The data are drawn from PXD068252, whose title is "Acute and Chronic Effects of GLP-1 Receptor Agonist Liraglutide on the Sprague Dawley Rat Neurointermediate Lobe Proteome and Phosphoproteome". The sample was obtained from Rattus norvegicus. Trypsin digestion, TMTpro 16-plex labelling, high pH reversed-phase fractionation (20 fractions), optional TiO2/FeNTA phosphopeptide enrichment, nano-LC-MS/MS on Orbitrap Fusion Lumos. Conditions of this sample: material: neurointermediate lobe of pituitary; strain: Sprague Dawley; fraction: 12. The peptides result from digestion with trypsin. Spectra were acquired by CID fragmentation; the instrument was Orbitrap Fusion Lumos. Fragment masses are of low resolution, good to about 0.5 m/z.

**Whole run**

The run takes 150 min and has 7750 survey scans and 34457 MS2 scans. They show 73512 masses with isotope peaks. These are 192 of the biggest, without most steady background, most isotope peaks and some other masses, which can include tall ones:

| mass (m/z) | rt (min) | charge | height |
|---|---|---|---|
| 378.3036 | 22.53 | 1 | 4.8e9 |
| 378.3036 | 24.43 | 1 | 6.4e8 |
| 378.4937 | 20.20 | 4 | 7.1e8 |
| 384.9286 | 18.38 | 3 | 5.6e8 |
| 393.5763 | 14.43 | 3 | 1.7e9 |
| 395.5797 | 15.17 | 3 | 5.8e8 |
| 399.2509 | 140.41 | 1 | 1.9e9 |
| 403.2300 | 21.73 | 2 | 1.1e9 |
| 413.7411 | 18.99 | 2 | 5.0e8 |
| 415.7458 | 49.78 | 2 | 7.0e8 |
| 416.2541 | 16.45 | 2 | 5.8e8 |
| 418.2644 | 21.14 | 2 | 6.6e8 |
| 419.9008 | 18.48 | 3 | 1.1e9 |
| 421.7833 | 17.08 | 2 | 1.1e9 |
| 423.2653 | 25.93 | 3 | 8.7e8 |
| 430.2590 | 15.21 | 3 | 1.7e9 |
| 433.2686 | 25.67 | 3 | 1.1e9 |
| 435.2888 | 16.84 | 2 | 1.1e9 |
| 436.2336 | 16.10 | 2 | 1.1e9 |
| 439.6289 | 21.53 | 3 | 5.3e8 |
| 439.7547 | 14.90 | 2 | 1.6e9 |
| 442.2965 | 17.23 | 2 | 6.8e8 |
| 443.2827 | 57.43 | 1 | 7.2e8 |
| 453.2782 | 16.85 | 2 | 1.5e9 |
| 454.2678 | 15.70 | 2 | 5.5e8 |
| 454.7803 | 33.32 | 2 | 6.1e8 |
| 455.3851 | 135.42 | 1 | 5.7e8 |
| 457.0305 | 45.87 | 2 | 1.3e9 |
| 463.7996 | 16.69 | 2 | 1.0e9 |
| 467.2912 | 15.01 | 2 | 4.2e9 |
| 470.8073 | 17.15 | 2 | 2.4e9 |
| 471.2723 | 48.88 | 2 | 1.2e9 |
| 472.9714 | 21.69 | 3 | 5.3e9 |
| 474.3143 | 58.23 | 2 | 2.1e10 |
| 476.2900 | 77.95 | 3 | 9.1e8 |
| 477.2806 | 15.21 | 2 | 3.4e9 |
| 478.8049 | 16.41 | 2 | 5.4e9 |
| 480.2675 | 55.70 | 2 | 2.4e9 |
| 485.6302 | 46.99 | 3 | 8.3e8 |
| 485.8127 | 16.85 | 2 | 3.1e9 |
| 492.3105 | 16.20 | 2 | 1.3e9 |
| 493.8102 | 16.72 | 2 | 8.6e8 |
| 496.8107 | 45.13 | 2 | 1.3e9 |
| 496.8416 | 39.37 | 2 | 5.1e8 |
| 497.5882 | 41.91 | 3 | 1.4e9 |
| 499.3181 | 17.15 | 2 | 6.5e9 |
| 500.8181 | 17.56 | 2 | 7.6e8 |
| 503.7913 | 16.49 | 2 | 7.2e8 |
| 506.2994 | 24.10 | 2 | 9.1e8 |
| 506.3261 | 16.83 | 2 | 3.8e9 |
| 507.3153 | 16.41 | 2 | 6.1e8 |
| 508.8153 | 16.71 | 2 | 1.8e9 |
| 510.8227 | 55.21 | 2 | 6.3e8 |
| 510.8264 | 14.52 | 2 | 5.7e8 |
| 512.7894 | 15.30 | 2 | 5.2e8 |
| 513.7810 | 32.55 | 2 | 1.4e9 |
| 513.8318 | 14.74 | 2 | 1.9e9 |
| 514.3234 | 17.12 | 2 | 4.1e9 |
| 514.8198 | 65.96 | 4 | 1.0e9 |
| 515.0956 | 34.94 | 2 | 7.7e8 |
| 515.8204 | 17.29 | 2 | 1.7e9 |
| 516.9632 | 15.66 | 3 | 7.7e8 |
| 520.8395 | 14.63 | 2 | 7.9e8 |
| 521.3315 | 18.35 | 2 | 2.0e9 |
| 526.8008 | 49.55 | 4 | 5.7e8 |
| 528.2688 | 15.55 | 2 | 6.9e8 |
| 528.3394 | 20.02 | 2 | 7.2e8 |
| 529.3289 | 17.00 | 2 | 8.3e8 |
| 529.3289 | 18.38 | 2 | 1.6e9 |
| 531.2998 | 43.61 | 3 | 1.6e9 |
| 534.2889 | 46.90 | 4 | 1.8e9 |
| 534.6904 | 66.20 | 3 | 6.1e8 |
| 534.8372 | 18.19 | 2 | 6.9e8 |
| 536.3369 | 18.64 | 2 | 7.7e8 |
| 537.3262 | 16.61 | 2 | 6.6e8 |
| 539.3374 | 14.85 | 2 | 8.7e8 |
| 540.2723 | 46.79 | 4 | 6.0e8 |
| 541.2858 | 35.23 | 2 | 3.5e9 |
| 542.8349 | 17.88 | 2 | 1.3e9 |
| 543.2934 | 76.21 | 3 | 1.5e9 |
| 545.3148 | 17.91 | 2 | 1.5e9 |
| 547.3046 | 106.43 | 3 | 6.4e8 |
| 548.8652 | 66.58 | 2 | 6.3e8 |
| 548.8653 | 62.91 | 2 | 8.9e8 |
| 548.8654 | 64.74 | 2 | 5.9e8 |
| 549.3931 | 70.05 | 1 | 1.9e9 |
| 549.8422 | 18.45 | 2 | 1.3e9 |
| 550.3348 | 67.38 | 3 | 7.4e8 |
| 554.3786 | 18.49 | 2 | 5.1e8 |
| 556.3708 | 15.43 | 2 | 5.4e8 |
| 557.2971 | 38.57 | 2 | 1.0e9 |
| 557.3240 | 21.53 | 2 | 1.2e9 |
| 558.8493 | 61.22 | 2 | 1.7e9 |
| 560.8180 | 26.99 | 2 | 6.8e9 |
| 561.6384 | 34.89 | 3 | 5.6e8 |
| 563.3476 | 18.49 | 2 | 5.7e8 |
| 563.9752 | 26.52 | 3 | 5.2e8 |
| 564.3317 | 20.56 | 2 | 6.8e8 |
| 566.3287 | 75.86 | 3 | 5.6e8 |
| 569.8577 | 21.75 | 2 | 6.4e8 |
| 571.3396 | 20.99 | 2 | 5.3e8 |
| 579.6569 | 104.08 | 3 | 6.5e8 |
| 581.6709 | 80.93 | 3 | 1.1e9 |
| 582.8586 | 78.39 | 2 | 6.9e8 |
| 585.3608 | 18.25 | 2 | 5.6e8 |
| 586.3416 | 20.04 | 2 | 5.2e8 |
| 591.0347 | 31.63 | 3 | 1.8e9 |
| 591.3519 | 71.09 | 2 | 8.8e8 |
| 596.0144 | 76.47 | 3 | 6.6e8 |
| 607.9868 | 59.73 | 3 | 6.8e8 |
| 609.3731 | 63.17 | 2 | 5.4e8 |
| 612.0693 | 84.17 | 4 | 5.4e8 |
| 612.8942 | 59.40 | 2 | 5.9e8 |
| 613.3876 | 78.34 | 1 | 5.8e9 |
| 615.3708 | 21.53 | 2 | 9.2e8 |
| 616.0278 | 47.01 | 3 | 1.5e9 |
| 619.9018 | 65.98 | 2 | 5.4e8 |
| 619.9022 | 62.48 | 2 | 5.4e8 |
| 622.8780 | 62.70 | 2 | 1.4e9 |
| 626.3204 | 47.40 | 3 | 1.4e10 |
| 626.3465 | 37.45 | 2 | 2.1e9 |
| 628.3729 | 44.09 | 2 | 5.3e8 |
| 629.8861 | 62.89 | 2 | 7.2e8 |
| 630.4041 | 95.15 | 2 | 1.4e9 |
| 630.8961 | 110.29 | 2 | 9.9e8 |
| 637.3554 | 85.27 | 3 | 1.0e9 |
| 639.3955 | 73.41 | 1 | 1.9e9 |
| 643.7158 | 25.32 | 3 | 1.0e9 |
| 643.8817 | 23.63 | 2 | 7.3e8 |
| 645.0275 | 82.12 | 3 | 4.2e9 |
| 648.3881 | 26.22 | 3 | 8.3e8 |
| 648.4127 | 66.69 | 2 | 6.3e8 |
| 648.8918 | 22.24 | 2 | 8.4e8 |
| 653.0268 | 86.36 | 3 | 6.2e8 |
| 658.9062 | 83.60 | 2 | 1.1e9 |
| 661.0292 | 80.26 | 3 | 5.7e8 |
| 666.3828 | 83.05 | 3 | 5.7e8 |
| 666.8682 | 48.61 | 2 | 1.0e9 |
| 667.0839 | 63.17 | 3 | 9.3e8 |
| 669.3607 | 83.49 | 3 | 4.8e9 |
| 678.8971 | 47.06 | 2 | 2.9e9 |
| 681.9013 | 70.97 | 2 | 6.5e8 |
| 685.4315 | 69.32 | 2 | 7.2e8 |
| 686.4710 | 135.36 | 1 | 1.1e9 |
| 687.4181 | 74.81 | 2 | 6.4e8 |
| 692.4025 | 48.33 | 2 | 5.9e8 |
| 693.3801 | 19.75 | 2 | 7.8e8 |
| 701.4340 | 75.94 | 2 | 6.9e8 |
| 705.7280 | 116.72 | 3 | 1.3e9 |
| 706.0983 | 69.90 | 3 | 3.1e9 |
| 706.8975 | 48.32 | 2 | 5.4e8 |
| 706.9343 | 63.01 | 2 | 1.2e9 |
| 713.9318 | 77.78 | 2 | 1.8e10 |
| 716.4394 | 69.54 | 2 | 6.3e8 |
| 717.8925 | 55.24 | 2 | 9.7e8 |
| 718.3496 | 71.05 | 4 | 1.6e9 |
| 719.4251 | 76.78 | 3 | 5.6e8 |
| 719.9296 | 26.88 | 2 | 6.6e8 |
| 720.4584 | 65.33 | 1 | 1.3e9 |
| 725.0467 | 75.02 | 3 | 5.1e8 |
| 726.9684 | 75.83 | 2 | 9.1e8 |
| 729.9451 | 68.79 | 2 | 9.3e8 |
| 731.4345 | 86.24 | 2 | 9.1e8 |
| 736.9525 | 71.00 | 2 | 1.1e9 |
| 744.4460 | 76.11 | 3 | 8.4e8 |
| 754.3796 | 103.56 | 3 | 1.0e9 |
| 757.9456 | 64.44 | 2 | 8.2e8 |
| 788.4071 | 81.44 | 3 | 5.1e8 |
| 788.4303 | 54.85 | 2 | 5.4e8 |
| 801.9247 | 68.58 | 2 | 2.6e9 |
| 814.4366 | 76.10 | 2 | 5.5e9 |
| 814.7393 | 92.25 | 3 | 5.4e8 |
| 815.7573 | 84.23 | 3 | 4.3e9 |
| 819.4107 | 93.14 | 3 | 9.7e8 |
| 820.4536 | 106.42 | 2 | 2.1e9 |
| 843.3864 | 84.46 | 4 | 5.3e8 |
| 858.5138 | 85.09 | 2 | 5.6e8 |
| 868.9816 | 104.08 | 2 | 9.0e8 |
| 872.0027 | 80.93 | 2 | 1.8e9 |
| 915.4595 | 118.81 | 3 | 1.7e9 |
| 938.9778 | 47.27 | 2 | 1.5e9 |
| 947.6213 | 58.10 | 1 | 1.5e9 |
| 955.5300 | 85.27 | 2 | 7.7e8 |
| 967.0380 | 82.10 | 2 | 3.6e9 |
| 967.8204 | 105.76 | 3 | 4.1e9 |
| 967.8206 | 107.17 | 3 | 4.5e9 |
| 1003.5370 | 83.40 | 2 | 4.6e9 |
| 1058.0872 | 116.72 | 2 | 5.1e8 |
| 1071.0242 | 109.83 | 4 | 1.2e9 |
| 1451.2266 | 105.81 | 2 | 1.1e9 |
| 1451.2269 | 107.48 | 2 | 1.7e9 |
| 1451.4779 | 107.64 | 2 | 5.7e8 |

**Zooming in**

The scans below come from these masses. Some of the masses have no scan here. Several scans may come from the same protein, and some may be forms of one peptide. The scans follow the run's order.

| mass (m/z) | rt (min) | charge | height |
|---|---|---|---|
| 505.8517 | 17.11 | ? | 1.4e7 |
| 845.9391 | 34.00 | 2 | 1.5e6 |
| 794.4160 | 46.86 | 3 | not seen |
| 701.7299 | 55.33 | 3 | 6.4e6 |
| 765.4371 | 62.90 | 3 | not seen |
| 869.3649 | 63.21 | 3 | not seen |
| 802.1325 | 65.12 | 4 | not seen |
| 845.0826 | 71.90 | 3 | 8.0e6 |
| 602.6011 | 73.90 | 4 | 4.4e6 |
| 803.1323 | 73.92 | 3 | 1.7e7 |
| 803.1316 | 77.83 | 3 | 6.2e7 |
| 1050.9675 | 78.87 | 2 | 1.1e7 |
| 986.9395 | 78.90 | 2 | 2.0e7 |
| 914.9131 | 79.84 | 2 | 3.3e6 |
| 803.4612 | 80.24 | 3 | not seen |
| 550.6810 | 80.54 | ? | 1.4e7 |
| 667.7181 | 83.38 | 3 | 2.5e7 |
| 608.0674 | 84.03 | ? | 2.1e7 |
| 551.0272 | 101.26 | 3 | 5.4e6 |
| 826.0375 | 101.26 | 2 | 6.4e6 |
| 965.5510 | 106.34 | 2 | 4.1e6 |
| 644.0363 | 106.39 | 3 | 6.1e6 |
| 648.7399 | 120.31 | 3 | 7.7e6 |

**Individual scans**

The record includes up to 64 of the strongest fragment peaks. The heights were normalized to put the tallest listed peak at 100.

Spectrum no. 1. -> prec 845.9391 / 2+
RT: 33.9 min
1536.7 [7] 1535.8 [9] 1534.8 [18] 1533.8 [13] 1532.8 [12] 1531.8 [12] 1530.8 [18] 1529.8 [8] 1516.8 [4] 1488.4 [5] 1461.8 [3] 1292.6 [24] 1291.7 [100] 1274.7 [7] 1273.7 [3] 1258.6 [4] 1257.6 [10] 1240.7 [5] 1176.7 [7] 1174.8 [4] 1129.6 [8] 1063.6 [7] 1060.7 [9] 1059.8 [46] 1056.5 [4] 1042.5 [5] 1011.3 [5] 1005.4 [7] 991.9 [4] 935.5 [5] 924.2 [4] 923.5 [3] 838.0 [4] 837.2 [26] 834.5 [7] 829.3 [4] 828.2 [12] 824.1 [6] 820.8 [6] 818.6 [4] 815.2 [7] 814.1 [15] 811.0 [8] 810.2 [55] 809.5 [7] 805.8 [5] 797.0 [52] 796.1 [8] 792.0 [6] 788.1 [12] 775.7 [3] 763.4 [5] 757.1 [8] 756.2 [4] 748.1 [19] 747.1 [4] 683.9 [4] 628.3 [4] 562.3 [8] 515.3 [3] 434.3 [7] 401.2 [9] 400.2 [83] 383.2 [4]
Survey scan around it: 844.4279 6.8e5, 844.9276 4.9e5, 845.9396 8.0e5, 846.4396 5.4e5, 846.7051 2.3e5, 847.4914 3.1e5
Interpretation: (tmtpro)-EQSNATQLDGPAR (secure)
Peak identities: 400.2 -> y4 | 515.3 -> y5 | 628.3 -> y6 | 1042.5 -> y10 | 1129.6 -> y11 | 1257.6 -> y12 | 434.3 -> b1 | 562.3 -> b2 | 763.4 -> b4 | 834.5 -> b5 | 935.5 -> b6 | 1063.6 -> b7 | 1176.7 -> b8 | 1291.7 -> b9 | 1516.8 -> b12 | 383.2 -> y4-NH3 | 1240.7 -> y12-NH3 | 1273.7 -> b9-H2O | 1274.7 -> b9-NH3 | 837.2 -> parent-H2O++ | 401.2 -> y4 13C | 1258.6 -> y12 13C | 1292.6 -> b9 13C

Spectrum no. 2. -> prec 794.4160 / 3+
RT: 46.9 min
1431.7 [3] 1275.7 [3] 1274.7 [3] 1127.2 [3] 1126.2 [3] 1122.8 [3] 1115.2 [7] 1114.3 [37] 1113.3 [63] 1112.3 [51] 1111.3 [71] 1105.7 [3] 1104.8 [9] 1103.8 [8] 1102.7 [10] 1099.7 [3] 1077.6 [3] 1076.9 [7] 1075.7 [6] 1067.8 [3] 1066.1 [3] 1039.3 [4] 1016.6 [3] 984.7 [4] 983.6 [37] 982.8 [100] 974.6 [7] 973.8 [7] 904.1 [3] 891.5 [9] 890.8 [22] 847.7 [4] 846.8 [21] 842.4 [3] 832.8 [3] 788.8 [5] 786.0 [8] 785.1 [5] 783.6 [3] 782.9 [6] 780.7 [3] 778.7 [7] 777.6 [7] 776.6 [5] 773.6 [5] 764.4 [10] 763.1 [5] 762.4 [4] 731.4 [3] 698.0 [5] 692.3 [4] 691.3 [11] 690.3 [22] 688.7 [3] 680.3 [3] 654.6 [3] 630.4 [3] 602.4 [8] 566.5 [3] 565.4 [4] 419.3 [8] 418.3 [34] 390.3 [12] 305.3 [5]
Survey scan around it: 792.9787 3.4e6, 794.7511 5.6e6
Interpretation: (tmtpro)-LPSPC(cam)QSGQK(tmtpro)PC(cam)GSGGR (secure)
Peak identities: 690.3 -> y7 | 1122.8 -> y8 | 654.6 -> y10++ | 698.0 -> y11++ | 890.8 -> y14++ | 982.8 -> y16++ | 418.3 -> b1 | 602.4 -> b3 | 630.4 -> b9++ | 846.8 -> b10++ | 1075.7 -> b15++ | 390.3 -> a1 | 419.3 -> b1 13C | 691.3 -> y7 13C

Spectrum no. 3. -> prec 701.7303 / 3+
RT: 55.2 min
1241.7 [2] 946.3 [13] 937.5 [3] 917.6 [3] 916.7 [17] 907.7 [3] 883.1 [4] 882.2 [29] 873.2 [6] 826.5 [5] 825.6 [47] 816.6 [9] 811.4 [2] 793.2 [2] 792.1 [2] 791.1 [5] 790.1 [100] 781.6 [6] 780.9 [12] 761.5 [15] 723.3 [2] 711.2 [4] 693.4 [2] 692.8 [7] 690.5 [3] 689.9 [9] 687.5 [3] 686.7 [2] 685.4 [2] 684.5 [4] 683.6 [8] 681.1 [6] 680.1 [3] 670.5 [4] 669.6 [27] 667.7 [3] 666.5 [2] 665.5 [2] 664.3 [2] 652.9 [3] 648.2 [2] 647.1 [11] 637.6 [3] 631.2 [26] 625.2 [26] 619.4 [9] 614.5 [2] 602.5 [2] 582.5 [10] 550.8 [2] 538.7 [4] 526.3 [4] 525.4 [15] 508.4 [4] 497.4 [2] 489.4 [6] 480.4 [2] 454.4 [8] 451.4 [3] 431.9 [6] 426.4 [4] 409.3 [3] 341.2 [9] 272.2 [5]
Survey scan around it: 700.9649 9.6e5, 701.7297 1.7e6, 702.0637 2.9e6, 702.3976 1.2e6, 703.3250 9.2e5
Interpretation: LVQLAGTQESVDSAK(tmtpro)PR (secure)
Peak identities: 272.2 -> y2 | 489.4 -> y6++ | 647.1 -> y9++ | 711.2 -> y10++ | 761.5 -> y11++ | 790.1 -> y12++ | 825.6 -> y13++ | 882.2 -> y14++ | 946.3 -> y15++ | 631.2 -> y15+++ | 341.2 -> b3 | 454.4 -> b4 | 525.4 -> b5 | 683.6 -> b7 | 811.4 -> b8 | 1241.7 -> b12 | 916.7 -> b15++ | 687.5 -> y3-NH3 | 780.9 -> y12-H2O++ | 816.6 -> y13-H2O++ | 508.4 -> b5-NH3 | 665.5 -> b7-H2O | 426.4 -> a4 | 497.4 -> a5 | 582.5 -> b6 or y8++ | 526.3 -> b5 13C | 684.5 -> b7 13C

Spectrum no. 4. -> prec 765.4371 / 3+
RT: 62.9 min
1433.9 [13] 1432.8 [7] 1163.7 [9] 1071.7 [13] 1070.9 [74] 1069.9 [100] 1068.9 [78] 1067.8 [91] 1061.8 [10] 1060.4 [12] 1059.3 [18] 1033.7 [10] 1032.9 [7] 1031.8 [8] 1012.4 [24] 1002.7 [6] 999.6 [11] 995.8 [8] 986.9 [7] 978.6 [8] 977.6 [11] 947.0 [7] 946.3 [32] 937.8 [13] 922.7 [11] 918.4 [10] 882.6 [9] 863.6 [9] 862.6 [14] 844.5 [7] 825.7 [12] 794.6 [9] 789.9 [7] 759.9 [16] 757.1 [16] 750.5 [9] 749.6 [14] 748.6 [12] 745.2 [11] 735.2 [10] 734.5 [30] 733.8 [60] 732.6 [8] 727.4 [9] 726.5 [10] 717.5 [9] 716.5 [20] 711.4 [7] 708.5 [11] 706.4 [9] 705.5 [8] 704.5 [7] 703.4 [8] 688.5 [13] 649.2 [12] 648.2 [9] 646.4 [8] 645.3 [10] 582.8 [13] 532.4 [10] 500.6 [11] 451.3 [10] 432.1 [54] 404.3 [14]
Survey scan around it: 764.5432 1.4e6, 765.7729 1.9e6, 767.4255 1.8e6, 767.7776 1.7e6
Compared with scan 3, this peptide measures about 191.12 Da heavier. Recurring here: that scan's y12++, y13++ and y15++. Moved by the same mass: that scan's b3 to 532.4 (b2 here), b4 to 645.3 (b3 here), b5 to 716.5 (b4 here), b8 to 1002.7 (b7 here), b12 to 1432.8 (b11 here).
Interpretation: (tmtpro)-VQLAGTQESVDSAK(tmtpro)PR (secure)
Peak identities: 862.6 -> y5 | 977.6 -> y6 | 1163.7 -> y8 | 789.9 -> y12++ | 825.7 -> y13++ | 946.3 -> y15++ | 404.3 -> b1 | 532.4 -> b2 | 645.3 -> b3 | 716.5 -> b4 | 1002.7 -> b7 | 1432.8 -> b11 | 1012.4 -> b14++ | 844.5 -> y5-H2O | 688.5 -> a4 | 717.5 -> b4 13C | 863.6 -> y5 13C | 978.6 -> y6 13C

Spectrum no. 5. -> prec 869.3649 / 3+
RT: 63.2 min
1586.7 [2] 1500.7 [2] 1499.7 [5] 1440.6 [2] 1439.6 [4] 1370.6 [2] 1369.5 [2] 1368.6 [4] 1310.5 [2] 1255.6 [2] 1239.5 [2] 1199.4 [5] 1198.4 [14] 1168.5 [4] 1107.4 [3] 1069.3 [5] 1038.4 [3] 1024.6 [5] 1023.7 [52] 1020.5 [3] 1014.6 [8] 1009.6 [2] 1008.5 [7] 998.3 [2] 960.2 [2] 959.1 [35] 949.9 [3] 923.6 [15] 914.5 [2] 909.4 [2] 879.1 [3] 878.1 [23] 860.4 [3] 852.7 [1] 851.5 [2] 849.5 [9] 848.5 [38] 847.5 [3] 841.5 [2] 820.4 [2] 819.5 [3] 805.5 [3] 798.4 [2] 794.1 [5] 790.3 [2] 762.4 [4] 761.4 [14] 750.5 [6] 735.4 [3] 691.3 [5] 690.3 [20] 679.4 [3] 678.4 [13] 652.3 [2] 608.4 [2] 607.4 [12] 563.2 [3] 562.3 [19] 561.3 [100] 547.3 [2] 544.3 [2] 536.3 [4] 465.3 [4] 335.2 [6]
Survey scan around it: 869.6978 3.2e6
Interpretation: (tmtpro)-C(cam)AAAGIC(cam)C(cam)SDESC(cam)VAEPEC(cam)R (secure)
Peak identities: 335.2 -> y2 | 561.3 -> y4 | 690.3 -> y5 | 761.4 -> y6 | 860.4 -> y7 | 1020.5 -> y8 | 1107.4 -> y9 | 465.3 -> b1 | 536.3 -> b2 | 607.4 -> b3 | 678.4 -> b4 | 735.4 -> b5 | 848.5 -> b6 | 1008.5 -> b7 | 1168.5 -> b8 | 1255.6 -> b9 | 1370.6 -> b10 | 1499.7 -> b11 | 750.5 -> b11++ | 1586.7 -> b12 | 794.1 -> b12++ | 923.6 -> b14++ | 959.1 -> b15++ | 1023.7 -> b16++ | 914.5 -> b14-H2O++ | 1014.6 -> b16-H2O++ | 562.3 -> y4 13C | 608.4 -> b3 13C | 679.4 -> b4 13C | 691.3 -> y5 13C | 762.4 -> y6 13C | 849.5 -> b6 13C | 1009.6 -> b7 13C | 1500.7 -> b11 13C

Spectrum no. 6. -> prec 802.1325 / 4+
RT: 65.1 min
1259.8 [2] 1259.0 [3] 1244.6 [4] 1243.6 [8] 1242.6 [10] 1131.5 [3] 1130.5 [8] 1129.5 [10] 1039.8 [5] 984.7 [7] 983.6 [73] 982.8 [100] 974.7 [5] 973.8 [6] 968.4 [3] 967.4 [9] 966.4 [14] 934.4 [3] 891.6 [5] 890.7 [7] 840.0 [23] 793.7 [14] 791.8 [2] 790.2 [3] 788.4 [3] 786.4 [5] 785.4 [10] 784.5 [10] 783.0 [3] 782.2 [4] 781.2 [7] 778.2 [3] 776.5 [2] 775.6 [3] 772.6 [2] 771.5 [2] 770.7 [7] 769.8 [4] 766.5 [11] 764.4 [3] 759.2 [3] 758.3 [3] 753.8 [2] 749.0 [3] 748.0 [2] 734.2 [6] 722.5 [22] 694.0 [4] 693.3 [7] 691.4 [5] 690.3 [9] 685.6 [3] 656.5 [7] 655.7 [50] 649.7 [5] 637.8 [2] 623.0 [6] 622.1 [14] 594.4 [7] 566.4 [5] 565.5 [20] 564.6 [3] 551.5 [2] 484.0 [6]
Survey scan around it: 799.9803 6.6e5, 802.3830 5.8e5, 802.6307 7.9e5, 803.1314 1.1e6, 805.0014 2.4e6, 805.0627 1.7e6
Interpretation: (tmtpro)-C(cam)QEEN(deam)YLPSPC(cam)QSGQK(tmtpro)PC(cam)GSGGR (favoured); or (tmtpro)-C(cam)Q(deam)EENYLPSPC(cam)QSGQK(tmtpro)PC(cam)GSGGR (outside chance)
These differ only in where the modification sits.
Peak identities, assuming the first: 690.3 -> y7 | 982.8 -> y16++ | 655.7 -> y16+++ | 722.5 -> b3 | 966.4 -> b5 | 1129.5 -> b6 | 622.1 -> b7++ | 1242.6 -> b7 or y20++ | 691.4 -> y7 13C | 967.4 -> b5 13C | 1130.5 -> b6 13C

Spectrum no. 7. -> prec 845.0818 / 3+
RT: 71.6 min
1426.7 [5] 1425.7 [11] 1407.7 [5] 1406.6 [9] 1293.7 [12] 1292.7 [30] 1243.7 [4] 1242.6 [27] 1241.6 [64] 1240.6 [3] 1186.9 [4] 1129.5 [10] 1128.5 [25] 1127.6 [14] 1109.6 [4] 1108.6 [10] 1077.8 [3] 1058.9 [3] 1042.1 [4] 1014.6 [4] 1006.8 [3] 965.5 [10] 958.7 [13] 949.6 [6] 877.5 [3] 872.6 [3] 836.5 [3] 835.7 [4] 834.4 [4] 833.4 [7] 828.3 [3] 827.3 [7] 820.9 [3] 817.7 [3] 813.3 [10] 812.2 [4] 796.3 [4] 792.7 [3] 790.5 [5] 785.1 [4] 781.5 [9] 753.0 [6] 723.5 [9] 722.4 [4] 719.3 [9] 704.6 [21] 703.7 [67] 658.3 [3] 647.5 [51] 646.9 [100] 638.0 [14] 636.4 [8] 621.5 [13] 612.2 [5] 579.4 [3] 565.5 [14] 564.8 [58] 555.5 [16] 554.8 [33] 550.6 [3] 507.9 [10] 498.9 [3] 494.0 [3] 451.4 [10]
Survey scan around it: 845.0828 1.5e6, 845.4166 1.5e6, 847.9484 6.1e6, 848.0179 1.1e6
Interpretation: (tmtpro)-C(cam)QEENYLPSPC(cam)QSGQK(tmtpro) (secure)
Peak identities: 451.4 -> y1 | 579.4 -> y2 | 636.4 -> y3 | 723.5 -> y4 | 1108.6 -> y7 | 554.8 -> y7++ | 1292.7 -> y9 | 646.9 -> y9++ | 703.7 -> y10++ | 785.1 -> y11++ | 722.4 -> b3 | 965.5 -> b5 | 1128.5 -> b6 | 564.8 -> b6++ | 1241.6 -> b7 | 621.5 -> b7++ | 1425.7 -> b9 | 949.6 -> b13++ | 1042.1 -> b15++ | 638.0 -> y9-H2O++ | 753.0 -> b10-H2O++ | 1109.6 -> y7 13C | 1129.5 -> b6 13C | 1242.6 -> b7 13C | 1293.7 -> y9 13C | 1426.7 -> b9 13C

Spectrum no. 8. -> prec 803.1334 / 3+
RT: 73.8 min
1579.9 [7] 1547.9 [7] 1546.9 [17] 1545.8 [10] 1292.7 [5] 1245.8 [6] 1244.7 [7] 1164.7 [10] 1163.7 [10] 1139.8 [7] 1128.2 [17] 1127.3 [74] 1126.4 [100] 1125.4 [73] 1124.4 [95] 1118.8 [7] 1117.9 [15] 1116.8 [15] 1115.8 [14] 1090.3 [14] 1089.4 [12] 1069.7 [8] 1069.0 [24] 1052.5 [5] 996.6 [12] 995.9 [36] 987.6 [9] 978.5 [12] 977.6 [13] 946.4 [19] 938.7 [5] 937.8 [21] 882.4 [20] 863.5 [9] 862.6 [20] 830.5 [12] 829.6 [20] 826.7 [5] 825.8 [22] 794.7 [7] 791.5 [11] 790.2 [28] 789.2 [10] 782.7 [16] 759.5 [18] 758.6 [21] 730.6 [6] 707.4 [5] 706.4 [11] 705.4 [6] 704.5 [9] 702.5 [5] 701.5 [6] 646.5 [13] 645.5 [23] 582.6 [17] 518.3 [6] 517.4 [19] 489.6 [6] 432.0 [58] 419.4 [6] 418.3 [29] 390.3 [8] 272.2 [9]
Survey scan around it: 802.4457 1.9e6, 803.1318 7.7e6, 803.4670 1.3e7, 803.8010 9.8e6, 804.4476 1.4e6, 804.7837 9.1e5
Compared with scan 3, the neutral mass is about 304.21 Da heavier. The peaks in common include scan 3's y2, y12++, y13++, y14++ and y15++. Shifted by that mass: scan 3's b3 to 645.5, b4 to 758.6, b5 to 829.6, b7 to 987.6, b8 to 1115.8.
Interpretation: (tmtpro)-LVQLAGTQESVDSAK(tmtpro)PR (secure)
Peak identities: 272.2 -> y2 | 704.5 -> y3 | 862.6 -> y5 | 977.6 -> y6 | 1163.7 -> y8 | 582.6 -> y8++ | 1292.7 -> y9 | 790.2 -> y12++ | 825.8 -> y13++ | 882.4 -> y14++ | 946.4 -> y15++ | 995.9 -> y16++ | 418.3 -> b1 | 517.4 -> b2 | 645.5 -> b3 | 758.6 -> b4 | 829.6 -> b5 | 987.6 -> b7 | 1115.8 -> b8 | 1244.7 -> b9 | 1545.8 -> b12 | 1069.0 -> b15++ | 390.3 -> a1 | 730.6 -> a4 | 432.0 -> y5++ or y9+++ | 419.4 -> b1 13C | 518.3 -> b2 13C | 830.5 -> b5 13C | 863.5 -> y5 13C | 1245.8 -> b9 13C

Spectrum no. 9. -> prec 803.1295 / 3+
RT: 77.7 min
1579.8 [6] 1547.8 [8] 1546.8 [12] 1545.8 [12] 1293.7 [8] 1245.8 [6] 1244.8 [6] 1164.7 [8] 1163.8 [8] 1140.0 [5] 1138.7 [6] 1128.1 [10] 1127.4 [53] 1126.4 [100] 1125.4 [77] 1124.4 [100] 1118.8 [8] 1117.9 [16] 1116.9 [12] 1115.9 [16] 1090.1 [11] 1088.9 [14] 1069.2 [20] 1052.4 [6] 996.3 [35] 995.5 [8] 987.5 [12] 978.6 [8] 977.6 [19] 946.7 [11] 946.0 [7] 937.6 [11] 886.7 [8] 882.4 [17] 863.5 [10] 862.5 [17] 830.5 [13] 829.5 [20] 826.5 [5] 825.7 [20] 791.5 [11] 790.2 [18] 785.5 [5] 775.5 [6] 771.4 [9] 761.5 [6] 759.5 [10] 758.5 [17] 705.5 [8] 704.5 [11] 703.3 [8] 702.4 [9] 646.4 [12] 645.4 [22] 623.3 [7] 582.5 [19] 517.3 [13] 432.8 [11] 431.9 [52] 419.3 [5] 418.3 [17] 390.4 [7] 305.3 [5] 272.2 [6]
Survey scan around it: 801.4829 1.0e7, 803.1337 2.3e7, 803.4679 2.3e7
The same precursor as scan 8, but 4 min later. Shared peaks include scan 8's y6, y8, y8++, y12++, y13++, y14++, y15++ and y16++.
Interpretation: (tmtpro)-LVQLAGTQESVDSAK(tmtpro)PR (secure)
Peak identities: 272.2 -> y2 | 704.5 -> y3 | 775.5 -> y4 | 862.5 -> y5 | 977.6 -> y6 | 1163.8 -> y8 | 582.5 -> y8++ | 761.5 -> y11++ | 790.2 -> y12++ | 825.7 -> y13++ | 882.4 -> y14++ | 946.0 -> y15++ | 995.5 -> y16++ | 418.3 -> b1 | 517.3 -> b2 | 645.4 -> b3 | 758.5 -> b4 | 829.5 -> b5 | 886.7 -> b6 | 987.5 -> b7 | 1244.8 -> b9 | 1545.8 -> b12 | 390.4 -> a1 | 431.9 -> y9+++ or y5++ | 419.3 -> b1 13C | 646.4 -> b3 13C | 759.5 -> b4 13C | 830.5 -> b5 13C | 863.5 -> y5 13C | 978.6 -> y6 13C | 1245.8 -> b9 13C | 1546.8 -> b12 13C

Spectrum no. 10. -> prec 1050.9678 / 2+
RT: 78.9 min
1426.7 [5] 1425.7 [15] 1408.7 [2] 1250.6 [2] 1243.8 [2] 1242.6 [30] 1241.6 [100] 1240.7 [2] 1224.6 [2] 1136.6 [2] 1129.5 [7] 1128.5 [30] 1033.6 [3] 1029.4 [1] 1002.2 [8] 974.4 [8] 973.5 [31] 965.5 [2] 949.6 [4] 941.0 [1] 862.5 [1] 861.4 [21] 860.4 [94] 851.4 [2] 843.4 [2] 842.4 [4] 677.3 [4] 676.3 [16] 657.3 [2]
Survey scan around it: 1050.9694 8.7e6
Against scan 7, this peptide measures about 432.30 Da lighter. Shared peaks include that scan's b5, b6, b7 and b9. Moved by the same mass: that scan's y7 to 676.3 (y6 here), y9 to 860.4 (y8 here).
Interpretation: (tmtpro)-C(cam)QEENYLPSPC(cam)QSGQ (probable)
Peak identities: 676.3 -> y6 | 860.4 -> y8 | 973.5 -> y9 | 1136.6 -> y10 | 851.4 -> b4 | 965.5 -> b5 | 1128.5 -> b6 | 1241.6 -> b7 | 1425.7 -> b9 | 842.4 -> y8-H2O | 1224.6 -> b7-NH3 | 1408.7 -> b9-NH3 | 677.3 -> y6 13C | 861.4 -> y8 13C | 974.4 -> y9 13C | 1129.5 -> b6 13C | 1242.6 -> b7 13C | 1426.7 -> b9 13C

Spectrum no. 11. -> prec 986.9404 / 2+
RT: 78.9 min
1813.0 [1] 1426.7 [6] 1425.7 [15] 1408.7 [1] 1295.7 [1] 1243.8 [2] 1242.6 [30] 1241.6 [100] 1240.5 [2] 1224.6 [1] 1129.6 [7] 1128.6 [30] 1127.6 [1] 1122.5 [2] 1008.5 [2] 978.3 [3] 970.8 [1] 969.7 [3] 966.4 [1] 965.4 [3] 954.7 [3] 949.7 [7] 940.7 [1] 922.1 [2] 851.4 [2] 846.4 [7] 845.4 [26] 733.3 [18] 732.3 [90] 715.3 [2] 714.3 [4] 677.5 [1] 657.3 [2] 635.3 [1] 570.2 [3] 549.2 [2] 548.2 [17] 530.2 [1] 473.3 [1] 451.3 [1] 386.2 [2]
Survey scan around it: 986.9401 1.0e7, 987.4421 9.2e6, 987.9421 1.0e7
Against scan 10, this peptide measures about 128.05 Da lighter. The two peak together, so the shorter may have broken off the longer in the ion source. The peaks in common include scan 10's b4, b5, b6, b7 and b9. Moved by the same mass: scan 10's y6 to 548.2 (y5 here), y8 to 732.3 (y7 here), y9 to 845.4 (y8 here).
Interpretation: (tmtpro)-C(cam)QEENYLPSPC(cam)QSG (secure)
Peak identities: 548.2 -> y5 | 635.3 -> y6 | 732.3 -> y7 | 845.4 -> y8 | 851.4 -> b4 | 965.4 -> b5 | 1128.6 -> b6 | 1241.6 -> b7 | 1425.7 -> b9 | 530.2 -> y5-H2O | 714.3 -> y7-H2O | 1224.6 -> b7-NH3 | 1408.7 -> b9-NH3 | 549.2 -> y5 13C | 733.3 -> y7 13C | 846.4 -> y8 13C | 966.4 -> b5 13C | 1129.6 -> b6 13C | 1242.6 -> b7 13C | 1426.7 -> b9 13C

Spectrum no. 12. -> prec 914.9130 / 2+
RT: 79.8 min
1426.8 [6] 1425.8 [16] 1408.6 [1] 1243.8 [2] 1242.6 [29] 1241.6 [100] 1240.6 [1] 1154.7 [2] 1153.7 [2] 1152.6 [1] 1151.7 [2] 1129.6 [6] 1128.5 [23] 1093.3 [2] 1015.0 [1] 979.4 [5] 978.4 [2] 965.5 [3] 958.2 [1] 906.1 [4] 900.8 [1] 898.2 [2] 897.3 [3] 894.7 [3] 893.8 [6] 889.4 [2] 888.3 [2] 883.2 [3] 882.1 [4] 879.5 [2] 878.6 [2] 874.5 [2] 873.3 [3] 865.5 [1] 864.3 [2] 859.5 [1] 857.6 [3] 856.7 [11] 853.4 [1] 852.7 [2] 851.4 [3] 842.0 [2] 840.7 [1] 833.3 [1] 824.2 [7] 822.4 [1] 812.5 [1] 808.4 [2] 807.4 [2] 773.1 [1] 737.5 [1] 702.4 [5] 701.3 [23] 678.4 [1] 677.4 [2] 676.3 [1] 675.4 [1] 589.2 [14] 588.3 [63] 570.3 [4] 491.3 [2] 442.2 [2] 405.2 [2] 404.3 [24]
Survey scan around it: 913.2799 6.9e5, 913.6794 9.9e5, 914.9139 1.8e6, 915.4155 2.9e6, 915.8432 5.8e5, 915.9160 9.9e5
Against scan 11, the neutral mass is about 144.05 Da lighter. Recurring here: that scan's b4, b5, b6, b7 and b9. Shifted by that mass: that scan's y5 to 404.3 (y3 here), y6 to 491.3 (y4 here), y7 to 588.3 (y5 here), y8 to 701.3 (y6 here).
Interpretation: (tmtpro)-C(cam)QEENYLPSPC(cam)Q (secure)
Peak identities: 404.3 -> y3 | 491.3 -> y4 | 588.3 -> y5 | 701.3 -> y6 | 864.3 -> y7 | 851.4 -> b4 | 965.5 -> b5 | 1128.5 -> b6 | 1241.6 -> b7 | 1425.8 -> b9 | 570.3 -> y5-H2O | 906.1 -> parent-H2O++ | 405.2 -> y3 13C | 589.2 -> y5 13C | 702.4 -> y6 13C | 865.5 -> y7 13C | 1129.6 -> b6 13C | 1242.6 -> b7 13C | 1426.8 -> b9 13C

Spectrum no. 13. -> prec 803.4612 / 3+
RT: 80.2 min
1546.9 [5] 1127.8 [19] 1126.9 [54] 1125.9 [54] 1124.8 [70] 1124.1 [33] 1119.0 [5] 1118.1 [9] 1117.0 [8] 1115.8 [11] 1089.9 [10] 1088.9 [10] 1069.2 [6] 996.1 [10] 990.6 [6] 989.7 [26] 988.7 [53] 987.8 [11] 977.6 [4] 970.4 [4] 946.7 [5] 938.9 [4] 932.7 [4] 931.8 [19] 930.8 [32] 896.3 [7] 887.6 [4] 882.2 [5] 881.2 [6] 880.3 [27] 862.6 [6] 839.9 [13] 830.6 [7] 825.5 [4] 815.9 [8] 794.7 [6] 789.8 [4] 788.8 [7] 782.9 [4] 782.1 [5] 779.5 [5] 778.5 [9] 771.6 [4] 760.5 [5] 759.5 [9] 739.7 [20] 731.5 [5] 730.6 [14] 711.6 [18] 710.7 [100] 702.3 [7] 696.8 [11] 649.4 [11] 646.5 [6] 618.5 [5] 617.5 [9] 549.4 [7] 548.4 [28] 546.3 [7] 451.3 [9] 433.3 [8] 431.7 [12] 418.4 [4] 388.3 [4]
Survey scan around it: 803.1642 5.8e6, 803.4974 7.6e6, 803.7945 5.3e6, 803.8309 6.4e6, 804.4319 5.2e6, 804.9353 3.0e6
Compared with scan 8, the neutral mass is about 0.98 Da heavier. Recurring here: that scan's b1, b15++, y5, y6, y13++, y15++ and y16++.
Interpretation: (tmtpro)-LVQ(deam)LAGTQESVDSAK(tmtpro)PR (secure)
Peak identities: 388.3 -> y4++ | 862.6 -> y5 | 977.6 -> y6 | 710.7 -> y10++ | 825.5 -> y13++ | 946.7 -> y15++ | 996.1 -> y16++ | 418.4 -> b1 | 646.5 -> b3 | 759.5 -> b4 | 830.6 -> b5 | 887.6 -> b6 | 988.7 -> b7 | 1546.9 -> b12 | 1069.2 -> b15++ | 1118.1 -> b16++ | 431.7 -> y9+++ or y5++ | 760.5 -> b4 13C | 989.7 -> b7 13C

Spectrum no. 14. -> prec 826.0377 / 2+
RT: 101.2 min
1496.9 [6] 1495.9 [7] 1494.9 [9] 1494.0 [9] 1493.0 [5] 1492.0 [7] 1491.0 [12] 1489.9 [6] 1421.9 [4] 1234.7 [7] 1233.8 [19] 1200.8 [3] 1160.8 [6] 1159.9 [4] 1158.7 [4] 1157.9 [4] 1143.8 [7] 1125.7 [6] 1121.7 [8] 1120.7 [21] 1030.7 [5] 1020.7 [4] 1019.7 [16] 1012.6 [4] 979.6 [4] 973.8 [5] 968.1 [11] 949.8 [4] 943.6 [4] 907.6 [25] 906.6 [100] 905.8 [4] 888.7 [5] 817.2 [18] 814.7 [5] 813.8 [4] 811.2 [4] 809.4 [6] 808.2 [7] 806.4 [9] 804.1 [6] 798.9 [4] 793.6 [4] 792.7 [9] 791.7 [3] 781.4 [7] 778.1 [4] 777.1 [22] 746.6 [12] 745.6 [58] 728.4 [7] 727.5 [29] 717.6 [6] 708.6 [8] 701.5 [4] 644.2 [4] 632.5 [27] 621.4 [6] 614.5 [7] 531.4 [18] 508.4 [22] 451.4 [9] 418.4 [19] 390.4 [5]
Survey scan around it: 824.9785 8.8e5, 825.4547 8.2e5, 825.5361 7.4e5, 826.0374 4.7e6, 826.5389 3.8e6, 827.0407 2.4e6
Interpretation: (tmtpro)-LLTLPTSIGK(tmtpro) (secure)
Peak identities: 451.4 -> y1 | 508.4 -> y2 | 621.4 -> y3 | 708.6 -> y4 | 906.6 -> y6 | 1019.7 -> y7 | 1120.7 -> y8 | 1233.8 -> y9 | 418.4 -> b1 | 531.4 -> b2 | 632.5 -> b3 | 745.6 -> b4 | 943.6 -> b6 | 1030.7 -> b7 | 1143.8 -> b8 | 1200.8 -> b9 | 888.7 -> y6-H2O | 614.5 -> b3-H2O | 727.5 -> b4-H2O | 1012.6 -> b7-H2O | 1125.7 -> b8-H2O | 390.4 -> a1 | 717.6 -> a4 | 814.7 -> a5 | 817.2 -> parent-H2O++ | 728.4 -> b4-H2O 13C | 746.6 -> b4 13C | 907.6 -> y6 13C | 1020.7 -> y7 13C | 1121.7 -> y8 13C | 1234.7 -> y9 13C

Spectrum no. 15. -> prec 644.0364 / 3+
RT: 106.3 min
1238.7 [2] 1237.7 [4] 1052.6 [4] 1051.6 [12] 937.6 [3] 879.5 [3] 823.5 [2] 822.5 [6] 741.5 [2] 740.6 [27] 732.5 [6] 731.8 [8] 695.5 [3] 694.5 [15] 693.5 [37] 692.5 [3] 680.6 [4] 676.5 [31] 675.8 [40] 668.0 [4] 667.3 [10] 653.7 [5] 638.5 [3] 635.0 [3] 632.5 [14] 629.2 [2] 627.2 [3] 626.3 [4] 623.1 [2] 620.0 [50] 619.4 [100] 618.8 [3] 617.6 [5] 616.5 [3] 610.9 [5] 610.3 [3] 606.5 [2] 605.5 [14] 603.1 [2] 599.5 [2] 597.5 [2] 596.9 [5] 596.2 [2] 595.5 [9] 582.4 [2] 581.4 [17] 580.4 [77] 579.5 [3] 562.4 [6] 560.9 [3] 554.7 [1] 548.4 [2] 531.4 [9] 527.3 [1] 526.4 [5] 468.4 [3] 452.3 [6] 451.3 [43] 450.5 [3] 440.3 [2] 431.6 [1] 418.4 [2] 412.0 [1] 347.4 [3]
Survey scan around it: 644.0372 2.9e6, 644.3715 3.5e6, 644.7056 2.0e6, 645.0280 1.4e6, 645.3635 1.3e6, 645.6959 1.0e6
Interpretation: (tmtpro)-YLLQDNWLEK(tmtpro) (secure)
Peak identities: 451.3 -> y1 | 580.4 -> y2 | 693.5 -> y3 | 879.5 -> y4 | 468.4 -> b1 | 822.5 -> b4 | 937.6 -> b5 | 1051.6 -> b6 | 526.4 -> b6++ | 1237.7 -> b7 | 740.6 -> b9++ | 562.4 -> y2-H2O | 675.8 -> b8++ or y8++ | 452.3 -> y1 13C | 823.5 -> b4 13C | 1052.6 -> b6 13C | 1238.7 -> b7 13C

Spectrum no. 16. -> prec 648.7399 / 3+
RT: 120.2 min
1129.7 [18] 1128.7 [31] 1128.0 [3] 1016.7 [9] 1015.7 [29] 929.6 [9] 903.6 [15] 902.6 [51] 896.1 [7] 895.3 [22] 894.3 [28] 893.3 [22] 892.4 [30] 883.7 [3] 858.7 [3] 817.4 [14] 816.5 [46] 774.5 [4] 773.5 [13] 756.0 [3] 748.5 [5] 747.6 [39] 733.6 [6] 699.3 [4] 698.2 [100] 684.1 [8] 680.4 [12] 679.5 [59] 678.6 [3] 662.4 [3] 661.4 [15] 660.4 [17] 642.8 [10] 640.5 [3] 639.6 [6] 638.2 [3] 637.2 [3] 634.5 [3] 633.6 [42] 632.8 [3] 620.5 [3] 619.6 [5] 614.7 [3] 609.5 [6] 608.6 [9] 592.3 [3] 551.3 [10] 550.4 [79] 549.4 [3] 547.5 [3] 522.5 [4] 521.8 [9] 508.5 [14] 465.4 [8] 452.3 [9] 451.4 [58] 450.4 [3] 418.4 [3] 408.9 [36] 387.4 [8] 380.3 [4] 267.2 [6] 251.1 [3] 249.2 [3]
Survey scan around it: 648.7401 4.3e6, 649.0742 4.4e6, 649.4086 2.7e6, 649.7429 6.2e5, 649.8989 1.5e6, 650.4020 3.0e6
Interpretation: (tmtpro)-ELLLEILHEVK(tmtpro) (secure)
Peak identities: 451.4 -> y1 | 550.4 -> y2 | 679.5 -> y3 | 816.5 -> y4 | 408.9 -> y4++ | 929.6 -> y5 | 465.4 -> y5++ | 521.8 -> y6++ | 756.0 -> y10++ | 547.5 -> b2 | 660.4 -> b3 | 773.5 -> b4 | 902.6 -> b5 | 1015.7 -> b6 | 508.5 -> b6++ | 1128.7 -> b7 | 633.6 -> b8++ | 698.2 -> b9++ | 747.6 -> b10++ | 452.3 -> y1 13C | 551.3 -> y2 13C | 680.4 -> y3 13C | 774.5 -> b4 13C | 817.4 -> y4 13C | 903.6 -> b5 13C | 1016.7 -> b6 13C | 1129.7 -> b7 13C

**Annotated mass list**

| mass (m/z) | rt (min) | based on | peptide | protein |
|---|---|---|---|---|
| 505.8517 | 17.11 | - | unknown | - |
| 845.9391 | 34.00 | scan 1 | (tmtpro)-EQSNATQLDGPAR | Avp |
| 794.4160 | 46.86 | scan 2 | (tmtpro)-LPSPC(cam)QSGQK(tmtpro)PC(cam)GSGGR | Avp (or a close relative) |
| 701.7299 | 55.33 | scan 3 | LVQLAGTQESVDSAK(tmtpro)PR | Avp |
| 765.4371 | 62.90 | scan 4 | (tmtpro)-VQLAGTQESVDSAK(tmtpro)PR | Avp |
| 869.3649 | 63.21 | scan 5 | (tmtpro)-C(cam)AAAGIC(cam)C(cam)SDESC(cam)VAEPEC(cam)R | Avp |
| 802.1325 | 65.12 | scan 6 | (tmtpro)-C(cam)QEEN(deam)YLPSPC(cam)QSGQK(tmtpro)PC(cam)GSGGR (uncertain) | Avp (or a close relative), if the peptide is right |
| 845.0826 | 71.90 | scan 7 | (tmtpro)-C(cam)QEENYLPSPC(cam)QSGQK(tmtpro) | Avp (or a close relative) |
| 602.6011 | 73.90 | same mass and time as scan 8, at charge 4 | (tmtpro)-LVQLAGTQESVDSAK(tmtpro)PR | Avp |
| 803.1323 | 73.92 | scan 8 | (tmtpro)-LVQLAGTQESVDSAK(tmtpro)PR | Avp |
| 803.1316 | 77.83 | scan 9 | (tmtpro)-LVQLAGTQESVDSAK(tmtpro)PR | Avp |
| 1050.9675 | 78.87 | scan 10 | (tmtpro)-C(cam)QEENYLPSPC(cam)QSGQ | Avp (or a close relative) |
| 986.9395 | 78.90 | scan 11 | (tmtpro)-C(cam)QEENYLPSPC(cam)QSG | Avp (or a close relative) |
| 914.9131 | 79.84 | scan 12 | (tmtpro)-C(cam)QEENYLPSPC(cam)Q | Avp (or a close relative) |
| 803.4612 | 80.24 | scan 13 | (tmtpro)-LVQ(deam)LAGTQESVDSAK(tmtpro)PR | Avp |
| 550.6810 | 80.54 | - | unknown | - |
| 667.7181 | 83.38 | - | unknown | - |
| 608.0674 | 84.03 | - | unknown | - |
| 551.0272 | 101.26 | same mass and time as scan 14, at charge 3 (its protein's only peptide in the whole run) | (tmtpro)-LLTLPTSIGK(tmtpro) | Lrrc1 (rests on one peptide) |
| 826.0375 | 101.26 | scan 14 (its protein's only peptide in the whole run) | (tmtpro)-LLTLPTSIGK(tmtpro) | Lrrc1 (rests on one peptide) |
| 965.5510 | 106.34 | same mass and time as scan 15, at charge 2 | (tmtpro)-YLLQDNWLEK(tmtpro) | Ero1a |
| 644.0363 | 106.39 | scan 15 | (tmtpro)-YLLQDNWLEK(tmtpro) | Ero1a |
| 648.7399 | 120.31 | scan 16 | (tmtpro)-ELLLEILHEVK(tmtpro) | Ero1a |

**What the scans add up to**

- Scans 1, 2, 3, 4, 5, 7, 8, 9, 10, 11, 12 and 13: 9 peptides of Vasopressin-neurophysin 2-copeptin (Avp, P01186). These scans cover residues 79-121, 132-144 and 150-166 of its 168 residues. 5 of the peptides could also come from a close relative. Scan 6 may belong here too.
- Scans 15 and 16: 2 peptides of ERO1-like protein alpha (Ero1a, Q8R4A1). These scans cover residues 262-271 and 338-348 of its 464 residues.